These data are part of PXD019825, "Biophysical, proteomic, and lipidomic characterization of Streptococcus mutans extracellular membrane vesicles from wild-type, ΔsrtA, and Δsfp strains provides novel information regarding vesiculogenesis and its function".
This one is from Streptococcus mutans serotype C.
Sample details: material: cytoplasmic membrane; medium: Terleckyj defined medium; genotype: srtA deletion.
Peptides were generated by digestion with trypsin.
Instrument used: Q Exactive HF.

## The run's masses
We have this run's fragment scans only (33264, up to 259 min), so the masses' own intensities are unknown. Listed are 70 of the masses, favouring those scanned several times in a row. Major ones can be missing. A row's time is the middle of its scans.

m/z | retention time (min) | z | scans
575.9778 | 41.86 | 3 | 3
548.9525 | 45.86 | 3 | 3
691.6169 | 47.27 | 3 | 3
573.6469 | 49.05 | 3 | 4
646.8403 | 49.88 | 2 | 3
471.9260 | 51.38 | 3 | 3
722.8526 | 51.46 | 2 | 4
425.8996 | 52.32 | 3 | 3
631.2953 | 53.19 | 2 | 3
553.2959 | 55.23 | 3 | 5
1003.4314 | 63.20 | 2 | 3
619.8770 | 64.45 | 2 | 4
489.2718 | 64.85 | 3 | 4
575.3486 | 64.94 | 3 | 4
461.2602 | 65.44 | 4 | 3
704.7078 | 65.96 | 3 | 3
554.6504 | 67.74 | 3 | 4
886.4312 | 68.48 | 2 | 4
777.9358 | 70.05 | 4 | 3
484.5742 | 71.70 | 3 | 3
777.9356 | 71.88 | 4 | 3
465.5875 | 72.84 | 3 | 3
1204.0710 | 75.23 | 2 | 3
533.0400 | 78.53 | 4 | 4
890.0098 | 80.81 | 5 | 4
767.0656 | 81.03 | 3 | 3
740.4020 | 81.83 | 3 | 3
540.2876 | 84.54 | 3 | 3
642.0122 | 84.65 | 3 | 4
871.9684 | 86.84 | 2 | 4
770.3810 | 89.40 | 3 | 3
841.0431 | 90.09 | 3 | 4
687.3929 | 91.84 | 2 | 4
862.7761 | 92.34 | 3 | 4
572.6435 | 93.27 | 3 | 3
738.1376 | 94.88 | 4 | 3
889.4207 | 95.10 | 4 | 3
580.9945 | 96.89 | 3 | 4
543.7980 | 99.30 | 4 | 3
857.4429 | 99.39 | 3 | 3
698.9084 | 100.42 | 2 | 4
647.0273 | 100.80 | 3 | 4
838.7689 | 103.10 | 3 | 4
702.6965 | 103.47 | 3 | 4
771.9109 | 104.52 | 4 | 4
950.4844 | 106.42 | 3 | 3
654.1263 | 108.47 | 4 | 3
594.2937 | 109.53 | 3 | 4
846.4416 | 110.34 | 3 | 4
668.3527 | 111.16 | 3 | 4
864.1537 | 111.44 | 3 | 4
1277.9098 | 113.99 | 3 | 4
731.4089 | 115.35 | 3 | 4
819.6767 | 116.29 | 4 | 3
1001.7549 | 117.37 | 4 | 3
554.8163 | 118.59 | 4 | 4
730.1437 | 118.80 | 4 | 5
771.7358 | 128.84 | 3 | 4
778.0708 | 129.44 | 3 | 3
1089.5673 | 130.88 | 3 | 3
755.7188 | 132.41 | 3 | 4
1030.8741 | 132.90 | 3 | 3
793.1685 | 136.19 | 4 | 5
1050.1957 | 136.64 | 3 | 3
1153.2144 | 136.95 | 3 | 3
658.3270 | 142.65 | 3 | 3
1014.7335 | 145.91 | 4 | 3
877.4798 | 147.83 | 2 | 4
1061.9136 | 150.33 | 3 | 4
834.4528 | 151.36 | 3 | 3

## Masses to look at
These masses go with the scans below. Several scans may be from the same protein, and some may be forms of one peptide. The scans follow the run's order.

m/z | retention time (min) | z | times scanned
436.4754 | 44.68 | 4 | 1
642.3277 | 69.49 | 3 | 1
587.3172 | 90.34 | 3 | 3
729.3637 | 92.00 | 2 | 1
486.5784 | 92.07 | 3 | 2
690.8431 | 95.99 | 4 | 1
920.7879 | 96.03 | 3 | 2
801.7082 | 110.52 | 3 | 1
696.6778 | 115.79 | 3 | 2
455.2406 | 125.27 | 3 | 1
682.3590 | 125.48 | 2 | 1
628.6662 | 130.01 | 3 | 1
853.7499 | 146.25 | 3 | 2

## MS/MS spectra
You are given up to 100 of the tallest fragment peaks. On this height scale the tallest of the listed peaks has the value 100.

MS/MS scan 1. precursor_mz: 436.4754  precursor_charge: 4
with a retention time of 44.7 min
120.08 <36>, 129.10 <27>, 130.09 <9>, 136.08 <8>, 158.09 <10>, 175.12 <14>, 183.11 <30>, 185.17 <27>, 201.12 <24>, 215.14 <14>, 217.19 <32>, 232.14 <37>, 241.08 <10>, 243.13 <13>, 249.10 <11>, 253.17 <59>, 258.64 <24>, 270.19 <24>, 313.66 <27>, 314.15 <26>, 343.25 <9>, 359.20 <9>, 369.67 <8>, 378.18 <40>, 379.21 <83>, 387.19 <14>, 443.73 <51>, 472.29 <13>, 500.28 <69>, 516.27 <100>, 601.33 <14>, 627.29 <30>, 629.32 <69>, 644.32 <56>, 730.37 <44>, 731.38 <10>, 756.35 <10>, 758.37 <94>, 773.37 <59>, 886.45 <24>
Sequence: IRTEEEVLEQHFGR, probability 99%
Assigned peaks:
ion	m/z
imm F	120.08
y1-NH3	158.09
y1	175.12
int(LE-CO)	215.14
y2	232.14
int(LE)	243.13
b2-NH3	253.17
y4++	258.64
b2	270.19
y5-NH3++	314.15
a3	343.25
y6-H2O++	378.18
y3	379.21
y6++	387.19
y7++	443.73
a4	472.29
b4	500.28
y4	516.27
a5	601.33
y5-NH3	627.29
b5	629.32
y5	644.32
a6	730.37
b6	758.37
y6	773.37
y7	886.45

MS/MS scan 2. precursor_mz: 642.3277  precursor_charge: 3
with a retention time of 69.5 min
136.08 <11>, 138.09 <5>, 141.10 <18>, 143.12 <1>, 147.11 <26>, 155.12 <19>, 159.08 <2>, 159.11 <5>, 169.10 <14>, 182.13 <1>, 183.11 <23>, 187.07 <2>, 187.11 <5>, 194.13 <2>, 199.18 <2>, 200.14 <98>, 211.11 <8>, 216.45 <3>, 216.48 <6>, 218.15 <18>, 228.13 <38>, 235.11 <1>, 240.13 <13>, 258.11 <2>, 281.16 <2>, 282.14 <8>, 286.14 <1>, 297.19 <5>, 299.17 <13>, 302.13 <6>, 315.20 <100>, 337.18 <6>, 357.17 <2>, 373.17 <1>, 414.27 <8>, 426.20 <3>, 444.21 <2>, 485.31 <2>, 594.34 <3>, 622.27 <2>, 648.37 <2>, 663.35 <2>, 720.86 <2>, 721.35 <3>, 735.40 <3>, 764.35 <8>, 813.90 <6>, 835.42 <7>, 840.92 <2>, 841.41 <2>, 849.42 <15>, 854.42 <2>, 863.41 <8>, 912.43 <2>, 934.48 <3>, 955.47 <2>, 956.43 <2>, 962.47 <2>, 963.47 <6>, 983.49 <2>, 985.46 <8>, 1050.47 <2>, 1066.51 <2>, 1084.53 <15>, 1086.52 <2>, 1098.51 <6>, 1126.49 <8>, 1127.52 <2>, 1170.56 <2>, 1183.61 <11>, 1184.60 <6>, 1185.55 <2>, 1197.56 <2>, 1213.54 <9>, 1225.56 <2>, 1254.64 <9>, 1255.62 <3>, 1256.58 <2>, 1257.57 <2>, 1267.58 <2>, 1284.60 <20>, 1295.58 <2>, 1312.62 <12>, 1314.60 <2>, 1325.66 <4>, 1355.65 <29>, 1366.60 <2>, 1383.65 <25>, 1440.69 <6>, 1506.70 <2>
Sequence: GLQKSEQREVEEFFAK, probability 90%
Assigned peaks:
ion	m/z
a2	143.12
y1	147.11
y3++	183.11
y2-H2O	200.14
y2	218.15
b3-H2O	281.16
b3-NH3	282.14
b3	299.17
y13++	813.90
b14++	854.42
y15++	934.48

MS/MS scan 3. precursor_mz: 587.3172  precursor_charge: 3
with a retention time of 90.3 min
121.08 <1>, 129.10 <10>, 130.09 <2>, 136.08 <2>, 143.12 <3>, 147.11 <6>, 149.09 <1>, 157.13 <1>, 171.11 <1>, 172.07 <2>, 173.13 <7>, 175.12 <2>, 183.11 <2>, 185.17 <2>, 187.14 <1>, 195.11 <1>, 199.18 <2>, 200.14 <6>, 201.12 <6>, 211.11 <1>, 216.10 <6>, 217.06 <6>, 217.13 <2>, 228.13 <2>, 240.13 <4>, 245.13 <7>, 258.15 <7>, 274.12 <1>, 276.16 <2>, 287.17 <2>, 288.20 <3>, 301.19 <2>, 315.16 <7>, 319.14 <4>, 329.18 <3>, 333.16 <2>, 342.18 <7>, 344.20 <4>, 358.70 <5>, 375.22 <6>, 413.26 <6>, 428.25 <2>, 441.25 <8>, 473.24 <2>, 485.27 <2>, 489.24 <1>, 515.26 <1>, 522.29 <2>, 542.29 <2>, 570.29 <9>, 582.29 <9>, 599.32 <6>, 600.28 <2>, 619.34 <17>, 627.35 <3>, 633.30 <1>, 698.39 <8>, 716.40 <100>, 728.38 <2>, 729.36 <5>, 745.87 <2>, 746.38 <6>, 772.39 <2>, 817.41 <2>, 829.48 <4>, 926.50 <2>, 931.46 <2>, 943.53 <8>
Sequence: ISGAVGNFANIPPFVEK, probability 99%
Assigned peaks:
ion	m/z
y1-H2O	129.10
y1-NH3	130.09
int(AV-CO)	143.12
y1	147.11
int(AV)	171.11
int(GN)	172.07
a2	173.13
b2-H2O	183.11
int(PP)	195.11
int(NI-CO)	200.14
b2	201.12
int(SGA)	216.10
int(PF-CO)	217.13
int(NI)	228.13
b3-H2O	240.13
int(PF)	245.13
b3	258.15
y2	276.16
a4	301.19
int(SGAV)	315.16
int(GNF)	319.14
b4	329.18
int(NFA)	333.16
int(PPF)	342.18
int(PFV)	344.20
y6++	358.70
y3	375.22
b5	428.25
int(PPFV)	441.25
int(PFVE)	473.24
b6	485.27
y4	522.29
int(PPFVE)	570.29
b7-NH3	582.29
b7	599.32
y5	619.34
y6-H2O	698.39
y6	716.40
b8-H2O	728.38
b8-NH3	729.36
b8	746.38
b9	817.41
y7	829.48
y8-NH3	926.50
b10	931.46
y8	943.53

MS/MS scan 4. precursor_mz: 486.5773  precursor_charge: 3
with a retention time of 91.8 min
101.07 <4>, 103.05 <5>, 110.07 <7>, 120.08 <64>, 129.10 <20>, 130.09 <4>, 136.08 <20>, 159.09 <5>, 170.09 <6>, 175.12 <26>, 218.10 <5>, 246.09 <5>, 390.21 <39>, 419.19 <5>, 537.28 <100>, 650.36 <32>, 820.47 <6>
Sequence: NMGSTFGLIFSQR, probability 99%
Assigned peaks:
ion	m/z
imm Q	101.07
imm F	120.08
y1	175.12
a2	218.10
b2	246.09
y3	390.21
y4	537.28
y5	650.36
y7	820.47

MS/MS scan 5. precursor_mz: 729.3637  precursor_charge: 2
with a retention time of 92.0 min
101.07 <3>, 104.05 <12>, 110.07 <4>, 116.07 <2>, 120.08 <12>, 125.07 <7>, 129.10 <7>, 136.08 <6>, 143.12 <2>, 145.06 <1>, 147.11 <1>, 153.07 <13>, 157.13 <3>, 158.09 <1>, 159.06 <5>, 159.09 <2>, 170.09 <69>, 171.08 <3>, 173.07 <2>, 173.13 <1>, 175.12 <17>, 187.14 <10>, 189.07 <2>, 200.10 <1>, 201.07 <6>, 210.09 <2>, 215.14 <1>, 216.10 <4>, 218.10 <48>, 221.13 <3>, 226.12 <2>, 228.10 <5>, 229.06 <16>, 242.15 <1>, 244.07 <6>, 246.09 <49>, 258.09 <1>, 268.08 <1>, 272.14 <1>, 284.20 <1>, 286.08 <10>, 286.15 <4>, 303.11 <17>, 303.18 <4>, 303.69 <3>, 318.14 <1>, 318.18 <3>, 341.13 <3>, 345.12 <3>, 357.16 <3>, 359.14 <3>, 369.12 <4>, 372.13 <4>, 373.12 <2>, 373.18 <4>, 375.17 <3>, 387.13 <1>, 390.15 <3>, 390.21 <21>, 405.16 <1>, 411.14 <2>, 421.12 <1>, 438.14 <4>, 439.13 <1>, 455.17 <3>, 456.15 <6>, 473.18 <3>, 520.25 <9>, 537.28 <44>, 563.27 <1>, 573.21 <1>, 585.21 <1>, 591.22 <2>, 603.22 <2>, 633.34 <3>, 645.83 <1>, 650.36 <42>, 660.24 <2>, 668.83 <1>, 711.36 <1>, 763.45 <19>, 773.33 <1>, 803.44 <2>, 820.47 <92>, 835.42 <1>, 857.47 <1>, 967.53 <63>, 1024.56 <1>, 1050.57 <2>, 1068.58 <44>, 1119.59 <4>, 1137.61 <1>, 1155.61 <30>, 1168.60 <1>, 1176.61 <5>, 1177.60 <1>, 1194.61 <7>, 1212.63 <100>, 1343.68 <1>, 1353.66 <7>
Same neutral mass as scan 4, at another charge and at about the same time. Recurring here: that scan's b2, y1, y3, y4, y5 and y7.
Sequence: NMGSTFGLIFSQR, probability 99%
Assigned peaks:
ion	m/z
imm Q	101.07
imm M	104.05
imm F	120.08
int(GS)	145.06
y1-NH3	158.09
y1	175.12
int(MG)	189.07
int(SQ)	216.10
a2	218.10
b2-NH3	229.06
b2	246.09
int(GLI)	284.20
b3-NH3	286.08
y2-NH3	286.15
b3	303.11
y2	303.18
int(FGL)	318.18
b4-H2O	372.13
b4-NH3	373.12
y3-NH3	373.18
b4	390.15
y3	390.21
b5-H2O	473.18
y4-NH3	520.25
y4	537.28
y5-NH3	633.34
y5	650.36
y6	763.45
y7-NH3	803.44
y7	820.47
y8	967.53
y9-H2O	1050.57
y9	1068.58
y10-H2O	1137.61
y10	1155.61
y11	1212.63
y12	1343.68

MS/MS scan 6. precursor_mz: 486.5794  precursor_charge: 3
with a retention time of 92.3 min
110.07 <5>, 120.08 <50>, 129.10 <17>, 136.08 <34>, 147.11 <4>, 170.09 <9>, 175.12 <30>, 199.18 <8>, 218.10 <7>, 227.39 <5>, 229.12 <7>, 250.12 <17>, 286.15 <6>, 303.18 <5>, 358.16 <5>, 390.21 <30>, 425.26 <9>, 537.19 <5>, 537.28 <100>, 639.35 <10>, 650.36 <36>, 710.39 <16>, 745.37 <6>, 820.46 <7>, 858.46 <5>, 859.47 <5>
Same neutral mass as scan 5, at another charge and at about the same time. Shared peaks include that scan's y1, y2, y3, y4, y5 and y7.
Sequence: NMGSTFGLIFSQR, probability 99%
Assigned peaks:
ion	m/z
imm F	120.08
y1	175.12
a2	218.10
y2-NH3	286.15
y2	303.18
y3	390.21
y4	537.28
y5	650.36
y7	820.46

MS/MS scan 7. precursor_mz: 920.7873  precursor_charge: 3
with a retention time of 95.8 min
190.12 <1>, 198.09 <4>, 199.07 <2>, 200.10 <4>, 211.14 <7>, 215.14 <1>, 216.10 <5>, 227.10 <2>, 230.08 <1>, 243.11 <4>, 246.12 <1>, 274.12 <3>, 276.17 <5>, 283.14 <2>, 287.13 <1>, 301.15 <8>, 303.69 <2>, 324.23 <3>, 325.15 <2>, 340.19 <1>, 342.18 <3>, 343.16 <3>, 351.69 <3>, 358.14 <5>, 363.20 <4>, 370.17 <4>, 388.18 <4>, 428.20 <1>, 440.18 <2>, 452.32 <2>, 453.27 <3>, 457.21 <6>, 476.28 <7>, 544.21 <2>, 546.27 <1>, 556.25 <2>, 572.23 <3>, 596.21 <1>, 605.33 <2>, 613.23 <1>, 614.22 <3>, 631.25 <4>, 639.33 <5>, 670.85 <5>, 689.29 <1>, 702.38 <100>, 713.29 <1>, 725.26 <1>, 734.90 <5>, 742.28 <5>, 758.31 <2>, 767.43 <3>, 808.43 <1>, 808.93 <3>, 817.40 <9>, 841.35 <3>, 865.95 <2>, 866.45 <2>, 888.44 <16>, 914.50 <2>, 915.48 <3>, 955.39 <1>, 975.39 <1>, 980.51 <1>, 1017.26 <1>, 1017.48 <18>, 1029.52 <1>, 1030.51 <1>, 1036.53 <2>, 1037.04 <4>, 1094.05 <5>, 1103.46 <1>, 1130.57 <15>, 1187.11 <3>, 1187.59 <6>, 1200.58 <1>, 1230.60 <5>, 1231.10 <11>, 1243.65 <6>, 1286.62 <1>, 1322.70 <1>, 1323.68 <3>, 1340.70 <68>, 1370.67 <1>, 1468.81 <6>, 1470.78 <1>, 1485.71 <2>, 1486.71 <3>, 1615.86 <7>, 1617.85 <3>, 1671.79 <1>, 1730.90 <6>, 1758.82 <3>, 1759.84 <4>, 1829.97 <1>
Sequence: TAQSWDNQVDFKPLLEADPEITSR, probability 99%
Assigned peaks:
ion	m/z
int(QS-H2O)	198.09
int(AQ)	200.10
int(PL)	211.14
int(IT)	215.14
int(QS)	216.10
int(PE)	227.10
int(DN)	230.08
int(NQ)	243.11
int(SW-CO)	246.12
int(SW)	274.12
int(FK)	276.17
b3-H2O	283.14
int(AQS)	287.13
b3	301.15
int(PLL)	324.23
int(PEI)	340.19
int(NQV)	342.18
int(QVD)	343.16
y6++	351.69
int(DNQ)	358.14
y3	363.20
b4-H2O	370.17
b4	388.18
int(KPLL)	452.32
int(PLLE)	453.27
int(DNQV)	457.21
y4	476.28
int(WDNQ)	544.21
b5-H2O	556.25
y5	605.33
int(PLLEAD)	639.33
y12++	670.85
b6	689.29
y6	702.38
y13++	734.90
y14++	808.43
y7	817.40
y15++	865.95
y15++ isotope	866.45
y8	888.44
y16++	915.48
y9	1017.48
y18++	1036.53
y18++ isotope	1037.04
y19++	1094.05
y10	1130.57
y21++	1230.60
y21++ isotope	1231.10
y11	1243.65
y12-H2O	1322.70
y12-NH3	1323.68
y12	1340.70
y13	1468.81
y14	1615.86
y15	1730.90
y16	1829.97

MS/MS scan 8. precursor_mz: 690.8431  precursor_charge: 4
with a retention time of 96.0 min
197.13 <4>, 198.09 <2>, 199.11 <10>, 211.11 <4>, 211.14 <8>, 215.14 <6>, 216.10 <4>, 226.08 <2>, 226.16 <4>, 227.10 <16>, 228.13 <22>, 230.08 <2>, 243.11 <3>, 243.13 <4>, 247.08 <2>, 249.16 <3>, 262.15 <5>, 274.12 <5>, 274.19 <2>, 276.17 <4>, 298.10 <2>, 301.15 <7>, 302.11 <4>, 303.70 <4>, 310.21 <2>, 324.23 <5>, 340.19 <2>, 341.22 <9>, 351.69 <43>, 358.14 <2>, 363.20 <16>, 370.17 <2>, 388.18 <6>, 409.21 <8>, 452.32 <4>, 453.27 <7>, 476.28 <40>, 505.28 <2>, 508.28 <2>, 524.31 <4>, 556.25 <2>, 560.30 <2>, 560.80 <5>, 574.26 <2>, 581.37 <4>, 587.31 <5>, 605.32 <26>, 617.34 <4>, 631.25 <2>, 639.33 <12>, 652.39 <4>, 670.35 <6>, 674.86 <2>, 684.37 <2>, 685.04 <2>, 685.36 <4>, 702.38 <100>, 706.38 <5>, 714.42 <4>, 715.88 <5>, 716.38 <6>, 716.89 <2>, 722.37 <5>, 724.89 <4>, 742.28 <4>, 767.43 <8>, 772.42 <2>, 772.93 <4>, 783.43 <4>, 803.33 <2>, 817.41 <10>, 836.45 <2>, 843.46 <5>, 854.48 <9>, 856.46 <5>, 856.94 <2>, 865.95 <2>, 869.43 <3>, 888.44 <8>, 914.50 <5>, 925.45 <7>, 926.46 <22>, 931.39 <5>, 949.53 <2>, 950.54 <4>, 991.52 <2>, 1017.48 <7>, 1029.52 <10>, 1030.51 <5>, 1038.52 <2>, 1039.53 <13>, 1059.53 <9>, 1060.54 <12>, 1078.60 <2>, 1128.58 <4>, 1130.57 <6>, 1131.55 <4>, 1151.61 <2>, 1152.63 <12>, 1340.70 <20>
The same neutral mass as scan 7, in a different charge state and at about the same time. Recurring here: that scan's y6, y6++, y7, y8, y9, y10, y12 and y15++.
Sequence: TAQSWDNQVDFKPLLEADPEITSR, probability 99%
Assigned peaks:
ion	m/z
int(IT-H2O)	197.13
int(QS-H2O)	198.09
int(PE-CO)	199.11
int(PL)	211.14
int(IT)	215.14
int(QS)	216.10
int(KP)	226.16
int(PE)	227.10
int(QV)	228.13
int(DN)	230.08
int(NQ)	243.11
int(LE)	243.13
int(SW)	274.12
int(FK)	276.17
b3	301.15
int(WD)	302.11
int(PLL)	324.23
int(PEI)	340.19
y6++	351.69
int(DNQ)	358.14
y3	363.20
b4-H2O	370.17
b4	388.18
y7++	409.21
int(KPLL)	452.32
int(PLLE)	453.27
y4	476.28
int(PLLEA)	524.31
b5-H2O	556.25
b5	574.26
y5-H2O	587.31
y5	605.32
int(PLLEAD)	639.33
y6-H2O	684.37
y6-NH3	685.36
y6	702.38
b7	803.33
y7	817.41
y15-H2O++	856.94
y15++	865.95
y8	888.44
b8	931.39
y9	1017.48
y10	1130.57
y12	1340.70

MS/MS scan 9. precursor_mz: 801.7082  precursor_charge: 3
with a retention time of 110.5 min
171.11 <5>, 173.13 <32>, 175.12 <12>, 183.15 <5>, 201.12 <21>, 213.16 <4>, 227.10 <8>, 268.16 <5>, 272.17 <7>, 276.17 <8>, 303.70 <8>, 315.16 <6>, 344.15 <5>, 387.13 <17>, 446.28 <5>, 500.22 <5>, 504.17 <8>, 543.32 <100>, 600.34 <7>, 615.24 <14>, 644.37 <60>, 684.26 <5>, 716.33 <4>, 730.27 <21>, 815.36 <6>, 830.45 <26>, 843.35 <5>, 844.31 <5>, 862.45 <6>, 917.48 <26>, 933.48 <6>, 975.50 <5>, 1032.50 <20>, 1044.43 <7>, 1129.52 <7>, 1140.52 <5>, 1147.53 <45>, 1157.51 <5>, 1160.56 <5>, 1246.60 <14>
Sequence: SLNPEC[Carbamidomethyl]LDDIVDDSWTPAVTR, probability 99%
Assigned peaks:
ion	m/z
int(AV)	171.11
a2	173.13
y1	175.12
b2	201.12
int(IV)	213.16
int(PE)	227.10
int(PAV)	268.16
y5++	272.17
y2	276.17
b3	315.16
int(PEC[Carbamidomethyl])	387.13
int(PEC[Carbamidomethyl]L)	500.22
int(C[Carbamidomethyl]LDD)	504.17
y5	543.32
y6	644.37
b6-NH3	684.26
int(PEC[Carbamidomethyl]LDD)	730.27
y7	830.45
y8	917.48
y9	1032.50
b9	1044.43
y10-H2O	1129.52
y10	1147.53
b10	1157.51
y11	1246.60

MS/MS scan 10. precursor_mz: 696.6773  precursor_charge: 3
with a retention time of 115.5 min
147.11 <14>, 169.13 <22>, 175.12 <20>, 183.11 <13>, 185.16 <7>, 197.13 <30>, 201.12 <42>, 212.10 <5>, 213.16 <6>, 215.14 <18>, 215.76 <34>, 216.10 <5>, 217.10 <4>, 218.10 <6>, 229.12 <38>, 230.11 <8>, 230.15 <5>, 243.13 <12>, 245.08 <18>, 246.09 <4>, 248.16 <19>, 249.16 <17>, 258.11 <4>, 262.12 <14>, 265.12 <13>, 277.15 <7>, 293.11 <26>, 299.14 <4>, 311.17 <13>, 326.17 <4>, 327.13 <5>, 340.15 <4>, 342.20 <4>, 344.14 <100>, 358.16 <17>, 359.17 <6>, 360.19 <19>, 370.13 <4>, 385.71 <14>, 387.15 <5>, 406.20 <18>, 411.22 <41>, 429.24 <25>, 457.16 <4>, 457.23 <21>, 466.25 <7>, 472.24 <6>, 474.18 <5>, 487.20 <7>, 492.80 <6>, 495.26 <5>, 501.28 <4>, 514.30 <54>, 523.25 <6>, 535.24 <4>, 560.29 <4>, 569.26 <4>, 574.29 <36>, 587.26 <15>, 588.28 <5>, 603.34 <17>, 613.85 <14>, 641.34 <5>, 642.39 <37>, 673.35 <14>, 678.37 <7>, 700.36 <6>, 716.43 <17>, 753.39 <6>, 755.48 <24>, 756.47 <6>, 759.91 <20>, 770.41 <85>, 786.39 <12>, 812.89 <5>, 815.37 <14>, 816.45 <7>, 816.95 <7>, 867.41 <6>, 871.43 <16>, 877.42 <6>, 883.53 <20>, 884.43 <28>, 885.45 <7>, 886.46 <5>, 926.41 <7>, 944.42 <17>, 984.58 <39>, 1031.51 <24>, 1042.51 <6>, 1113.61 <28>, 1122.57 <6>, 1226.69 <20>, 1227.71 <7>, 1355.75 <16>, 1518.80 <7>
Sequence: LSQEEIDEIFNPVYYTK, probability 99%
Assigned peaks:
ion	m/z
y1	147.11
b2-H2O	183.11
b2	201.12
y2-H2O	230.15
y2	248.16
b3-H2O	311.17
int(EID-H2O)	340.15
int(EID)	358.16
int(FNP)	359.17
int(PVY)	360.19
y6++	385.71
int(QEE)	387.15
y3	411.22
int(EEID)	487.20
int(PVYY)	523.25
b5-H2O	569.26
y4	574.29
b5	587.26
y5	673.35
b6	700.36
y6-NH3	753.39
y6	770.41
b7	815.37
y7-NH3	867.41
y14-H2O++	871.43
b8-H2O	926.41
b8	944.42
y8	1031.51
Probably mixed in: LDDIIYELETQIKPLER, 3+, precursor 696.71. Ions: y1 175.12, b2 229.12, b3 344.14, b4 457.23, y4 514.30, y5 642.39, y7 883.53, y8 984.58, y11 1355.75, y12 1518.80

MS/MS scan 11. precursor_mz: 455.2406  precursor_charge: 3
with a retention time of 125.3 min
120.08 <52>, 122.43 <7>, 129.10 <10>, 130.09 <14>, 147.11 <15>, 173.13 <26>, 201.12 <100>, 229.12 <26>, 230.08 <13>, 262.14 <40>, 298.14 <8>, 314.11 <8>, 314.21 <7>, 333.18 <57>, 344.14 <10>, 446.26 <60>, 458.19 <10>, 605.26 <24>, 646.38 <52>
Sequence: DLDNFLSIIADK, probability 99%
Assigned peaks:
ion	m/z
imm F	120.08
y1-H2O	129.10
y1-NH3	130.09
y1	147.11
a2	201.12
b2	229.12
int(DN)	230.08
y2	262.14
int(LSI)	314.21
y3	333.18
b3	344.14
y4	446.26
b4	458.19
b5	605.26
y6	646.38

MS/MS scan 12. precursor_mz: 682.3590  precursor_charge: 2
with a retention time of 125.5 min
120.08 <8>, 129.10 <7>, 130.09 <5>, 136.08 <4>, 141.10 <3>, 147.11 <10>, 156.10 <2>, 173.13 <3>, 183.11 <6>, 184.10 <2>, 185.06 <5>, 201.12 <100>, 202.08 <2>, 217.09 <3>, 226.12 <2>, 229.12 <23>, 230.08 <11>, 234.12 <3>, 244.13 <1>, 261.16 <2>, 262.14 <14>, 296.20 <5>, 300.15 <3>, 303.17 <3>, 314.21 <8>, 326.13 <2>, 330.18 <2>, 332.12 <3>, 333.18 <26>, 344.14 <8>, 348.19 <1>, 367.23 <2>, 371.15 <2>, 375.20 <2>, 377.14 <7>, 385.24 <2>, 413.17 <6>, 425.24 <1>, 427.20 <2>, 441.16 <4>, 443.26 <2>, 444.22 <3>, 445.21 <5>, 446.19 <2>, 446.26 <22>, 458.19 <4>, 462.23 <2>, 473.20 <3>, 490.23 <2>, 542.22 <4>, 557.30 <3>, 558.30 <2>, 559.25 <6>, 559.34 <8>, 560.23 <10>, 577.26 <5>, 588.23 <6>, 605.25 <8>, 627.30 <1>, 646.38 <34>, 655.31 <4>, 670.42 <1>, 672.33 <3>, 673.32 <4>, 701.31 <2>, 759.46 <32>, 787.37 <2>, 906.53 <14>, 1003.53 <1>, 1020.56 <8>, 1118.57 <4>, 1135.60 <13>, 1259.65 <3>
Same neutral mass as scan 11, in a different charge state and at about the same time. Recurring here: that scan's b3, b4, b5, y1, y2, y3, y4 and y6.
Sequence: DLDNFLSIIADK, probability 99%
Assigned peaks:
ion	m/z
imm F	120.08
y1-H2O	129.10
y1-NH3	130.09
y1	147.11
a2	201.12
int(DN-CO)	202.08
b2	229.12
int(DN)	230.08
y2-H2O	244.13
int(FL)	261.16
y2	262.14
int(LSI-H2O)	296.20
int(IAD)	300.15
int(LSI)	314.21
b3-H2O	326.13
int(FLS-H2O)	330.18
y3	333.18
b3	344.14
int(FLS)	348.19
int(NFL)	375.20
int(DNF)	377.14
int(SIIA)	385.24
b4-NH3	441.16
y4	446.26
b4	458.19
int(NFLS)	462.23
int(LDNF)	490.23
y5	559.34
a5	577.26
b5-NH3	588.23
b5	605.25
y6	646.38
b6-NH3	701.31
y7	759.46
b7-H2O	787.37
y8	906.53
y9-NH3	1003.53
y9	1020.56
y10-NH3	1118.57
y10	1135.60

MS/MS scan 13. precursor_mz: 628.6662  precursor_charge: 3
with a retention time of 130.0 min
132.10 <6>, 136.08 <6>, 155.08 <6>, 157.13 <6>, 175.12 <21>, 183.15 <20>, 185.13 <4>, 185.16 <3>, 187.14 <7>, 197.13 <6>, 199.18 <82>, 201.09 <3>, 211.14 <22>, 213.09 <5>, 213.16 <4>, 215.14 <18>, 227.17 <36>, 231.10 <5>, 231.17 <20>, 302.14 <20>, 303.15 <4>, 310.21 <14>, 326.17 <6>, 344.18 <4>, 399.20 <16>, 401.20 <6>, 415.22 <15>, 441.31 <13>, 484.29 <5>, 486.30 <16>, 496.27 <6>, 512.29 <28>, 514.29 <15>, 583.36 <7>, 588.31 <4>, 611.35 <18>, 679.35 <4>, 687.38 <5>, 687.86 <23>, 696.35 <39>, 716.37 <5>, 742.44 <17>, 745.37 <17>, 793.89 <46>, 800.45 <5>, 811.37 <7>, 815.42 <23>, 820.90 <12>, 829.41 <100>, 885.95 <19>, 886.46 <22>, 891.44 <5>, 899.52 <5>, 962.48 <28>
Sequence: IIAPDTTILIDYMLNR with a sodium ion in place of a proton (+21.982 Da) (unlocalised), probability 90%
Assigned peaks:
ion	m/z
imm Y	136.08
int(IA-CO)	157.13
y1	175.12
int(IA)	185.13
int(TI-CO)	187.14
int(TI-H2O)	197.13
a2	199.18
int(PD)	213.09
int(TI)	215.14
b2	227.17
int(TILI)	441.31
y11++	687.86
y5	696.35
y12++	745.37
y13++	793.89
y14-NH3++	820.90
y14++	829.41
y15++	885.95

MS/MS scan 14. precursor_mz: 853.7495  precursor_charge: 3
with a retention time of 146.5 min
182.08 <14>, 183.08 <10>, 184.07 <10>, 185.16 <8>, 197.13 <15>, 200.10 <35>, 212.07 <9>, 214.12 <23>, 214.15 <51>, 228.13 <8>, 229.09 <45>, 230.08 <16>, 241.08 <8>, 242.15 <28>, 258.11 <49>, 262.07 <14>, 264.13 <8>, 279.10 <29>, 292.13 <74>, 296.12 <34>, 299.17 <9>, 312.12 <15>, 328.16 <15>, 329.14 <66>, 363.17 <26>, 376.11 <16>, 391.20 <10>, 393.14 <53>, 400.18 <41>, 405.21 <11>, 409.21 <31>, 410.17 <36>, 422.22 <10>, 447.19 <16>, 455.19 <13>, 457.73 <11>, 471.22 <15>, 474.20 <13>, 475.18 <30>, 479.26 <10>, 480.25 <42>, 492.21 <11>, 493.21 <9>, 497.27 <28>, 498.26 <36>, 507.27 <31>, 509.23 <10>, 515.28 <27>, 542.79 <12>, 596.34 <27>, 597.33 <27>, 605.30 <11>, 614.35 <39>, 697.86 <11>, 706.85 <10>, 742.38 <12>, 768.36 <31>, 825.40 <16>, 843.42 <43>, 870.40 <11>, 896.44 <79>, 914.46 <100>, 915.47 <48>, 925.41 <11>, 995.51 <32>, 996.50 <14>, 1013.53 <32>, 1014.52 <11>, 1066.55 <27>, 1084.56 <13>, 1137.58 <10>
Sequence: QITTAVGDGAVAAQEAYQYIVNNY, probability 90%
Assigned peaks:
ion	m/z
y1	182.08
int(AQ)	200.10
int(VN)	214.12
a2	214.15
int(AVG)	228.13
int(NN)	229.09
int(GDG)	230.08
b2	242.15
int(QE)	258.11
int(YQ-CO)	264.13
y2-NH3	279.10
int(YQ)	292.13
y2	296.12
int(GAVA)	299.17
int(VNN)	328.16
int(AQE)	329.14
int(AYQ)	363.17
y3-NH3	393.14
int(AAQE)	400.18
int(QYI)	405.21
y3	410.17
int(YQY)	455.19
y4-NH3	492.21
b5-H2O	497.27
b5-NH3	498.26
y4	509.23
b5	515.28
b6-H2O	596.34
b6-NH3	597.33
y5-NH3	605.30
b6	614.35
y6-NH3	768.36
b9-H2O	825.40
b9	843.42
b10-H2O	896.44
b10	914.46
b11-H2O	995.51
b11-NH3	996.50
b11	1013.53
b12-H2O	1066.55
b12	1084.56
b13-H2O	1137.58

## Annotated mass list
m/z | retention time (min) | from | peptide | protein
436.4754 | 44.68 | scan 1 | IRTEEEVLEQHFGR | Isoprenylcysteine carboxylmethyltransferase family protein (A0AAX1K0X8)
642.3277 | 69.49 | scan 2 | GLQKSEQREVEEFFAK | purB
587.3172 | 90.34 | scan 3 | ISGAVGNFANIPPFVEK | purB
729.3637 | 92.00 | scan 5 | NMGSTFGLIFSQR | purB
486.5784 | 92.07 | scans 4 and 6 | NMGSTFGLIFSQR | purB
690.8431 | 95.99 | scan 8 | TAQSWDNQVDFKPLLEADPEITSR | purB
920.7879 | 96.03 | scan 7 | TAQSWDNQVDFKPLLEADPEITSR | purB
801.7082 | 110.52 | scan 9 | SLNPEC[Carbamidomethyl]LDDIVDDSWTPAVTR | DinB-like domain-containing protein (Q8DSY9)
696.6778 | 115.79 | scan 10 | LSQEEIDEIFNPVYYTK | purB
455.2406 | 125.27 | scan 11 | DLDNFLSIIADK | purB
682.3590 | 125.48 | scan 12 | DLDNFLSIIADK | purB
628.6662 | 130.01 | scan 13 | IIAPDTTILIDYMLNR + a sodium ion in place of a proton (+21.982 Da) (site open) | purB
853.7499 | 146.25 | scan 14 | QITTAVGDGAVAAQEAYQYIVNNY | trxB

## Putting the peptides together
- Scans 2, 3, 4, 5, 6, 7, 8, 10, 11, 12 and 13: 7 peptides of Adenylosuccinate lyase (purB, P72478). These scans cover residues 116-127, 180-196, 242-257, 311-326, 344-356 and 379-419 of its 432 residues.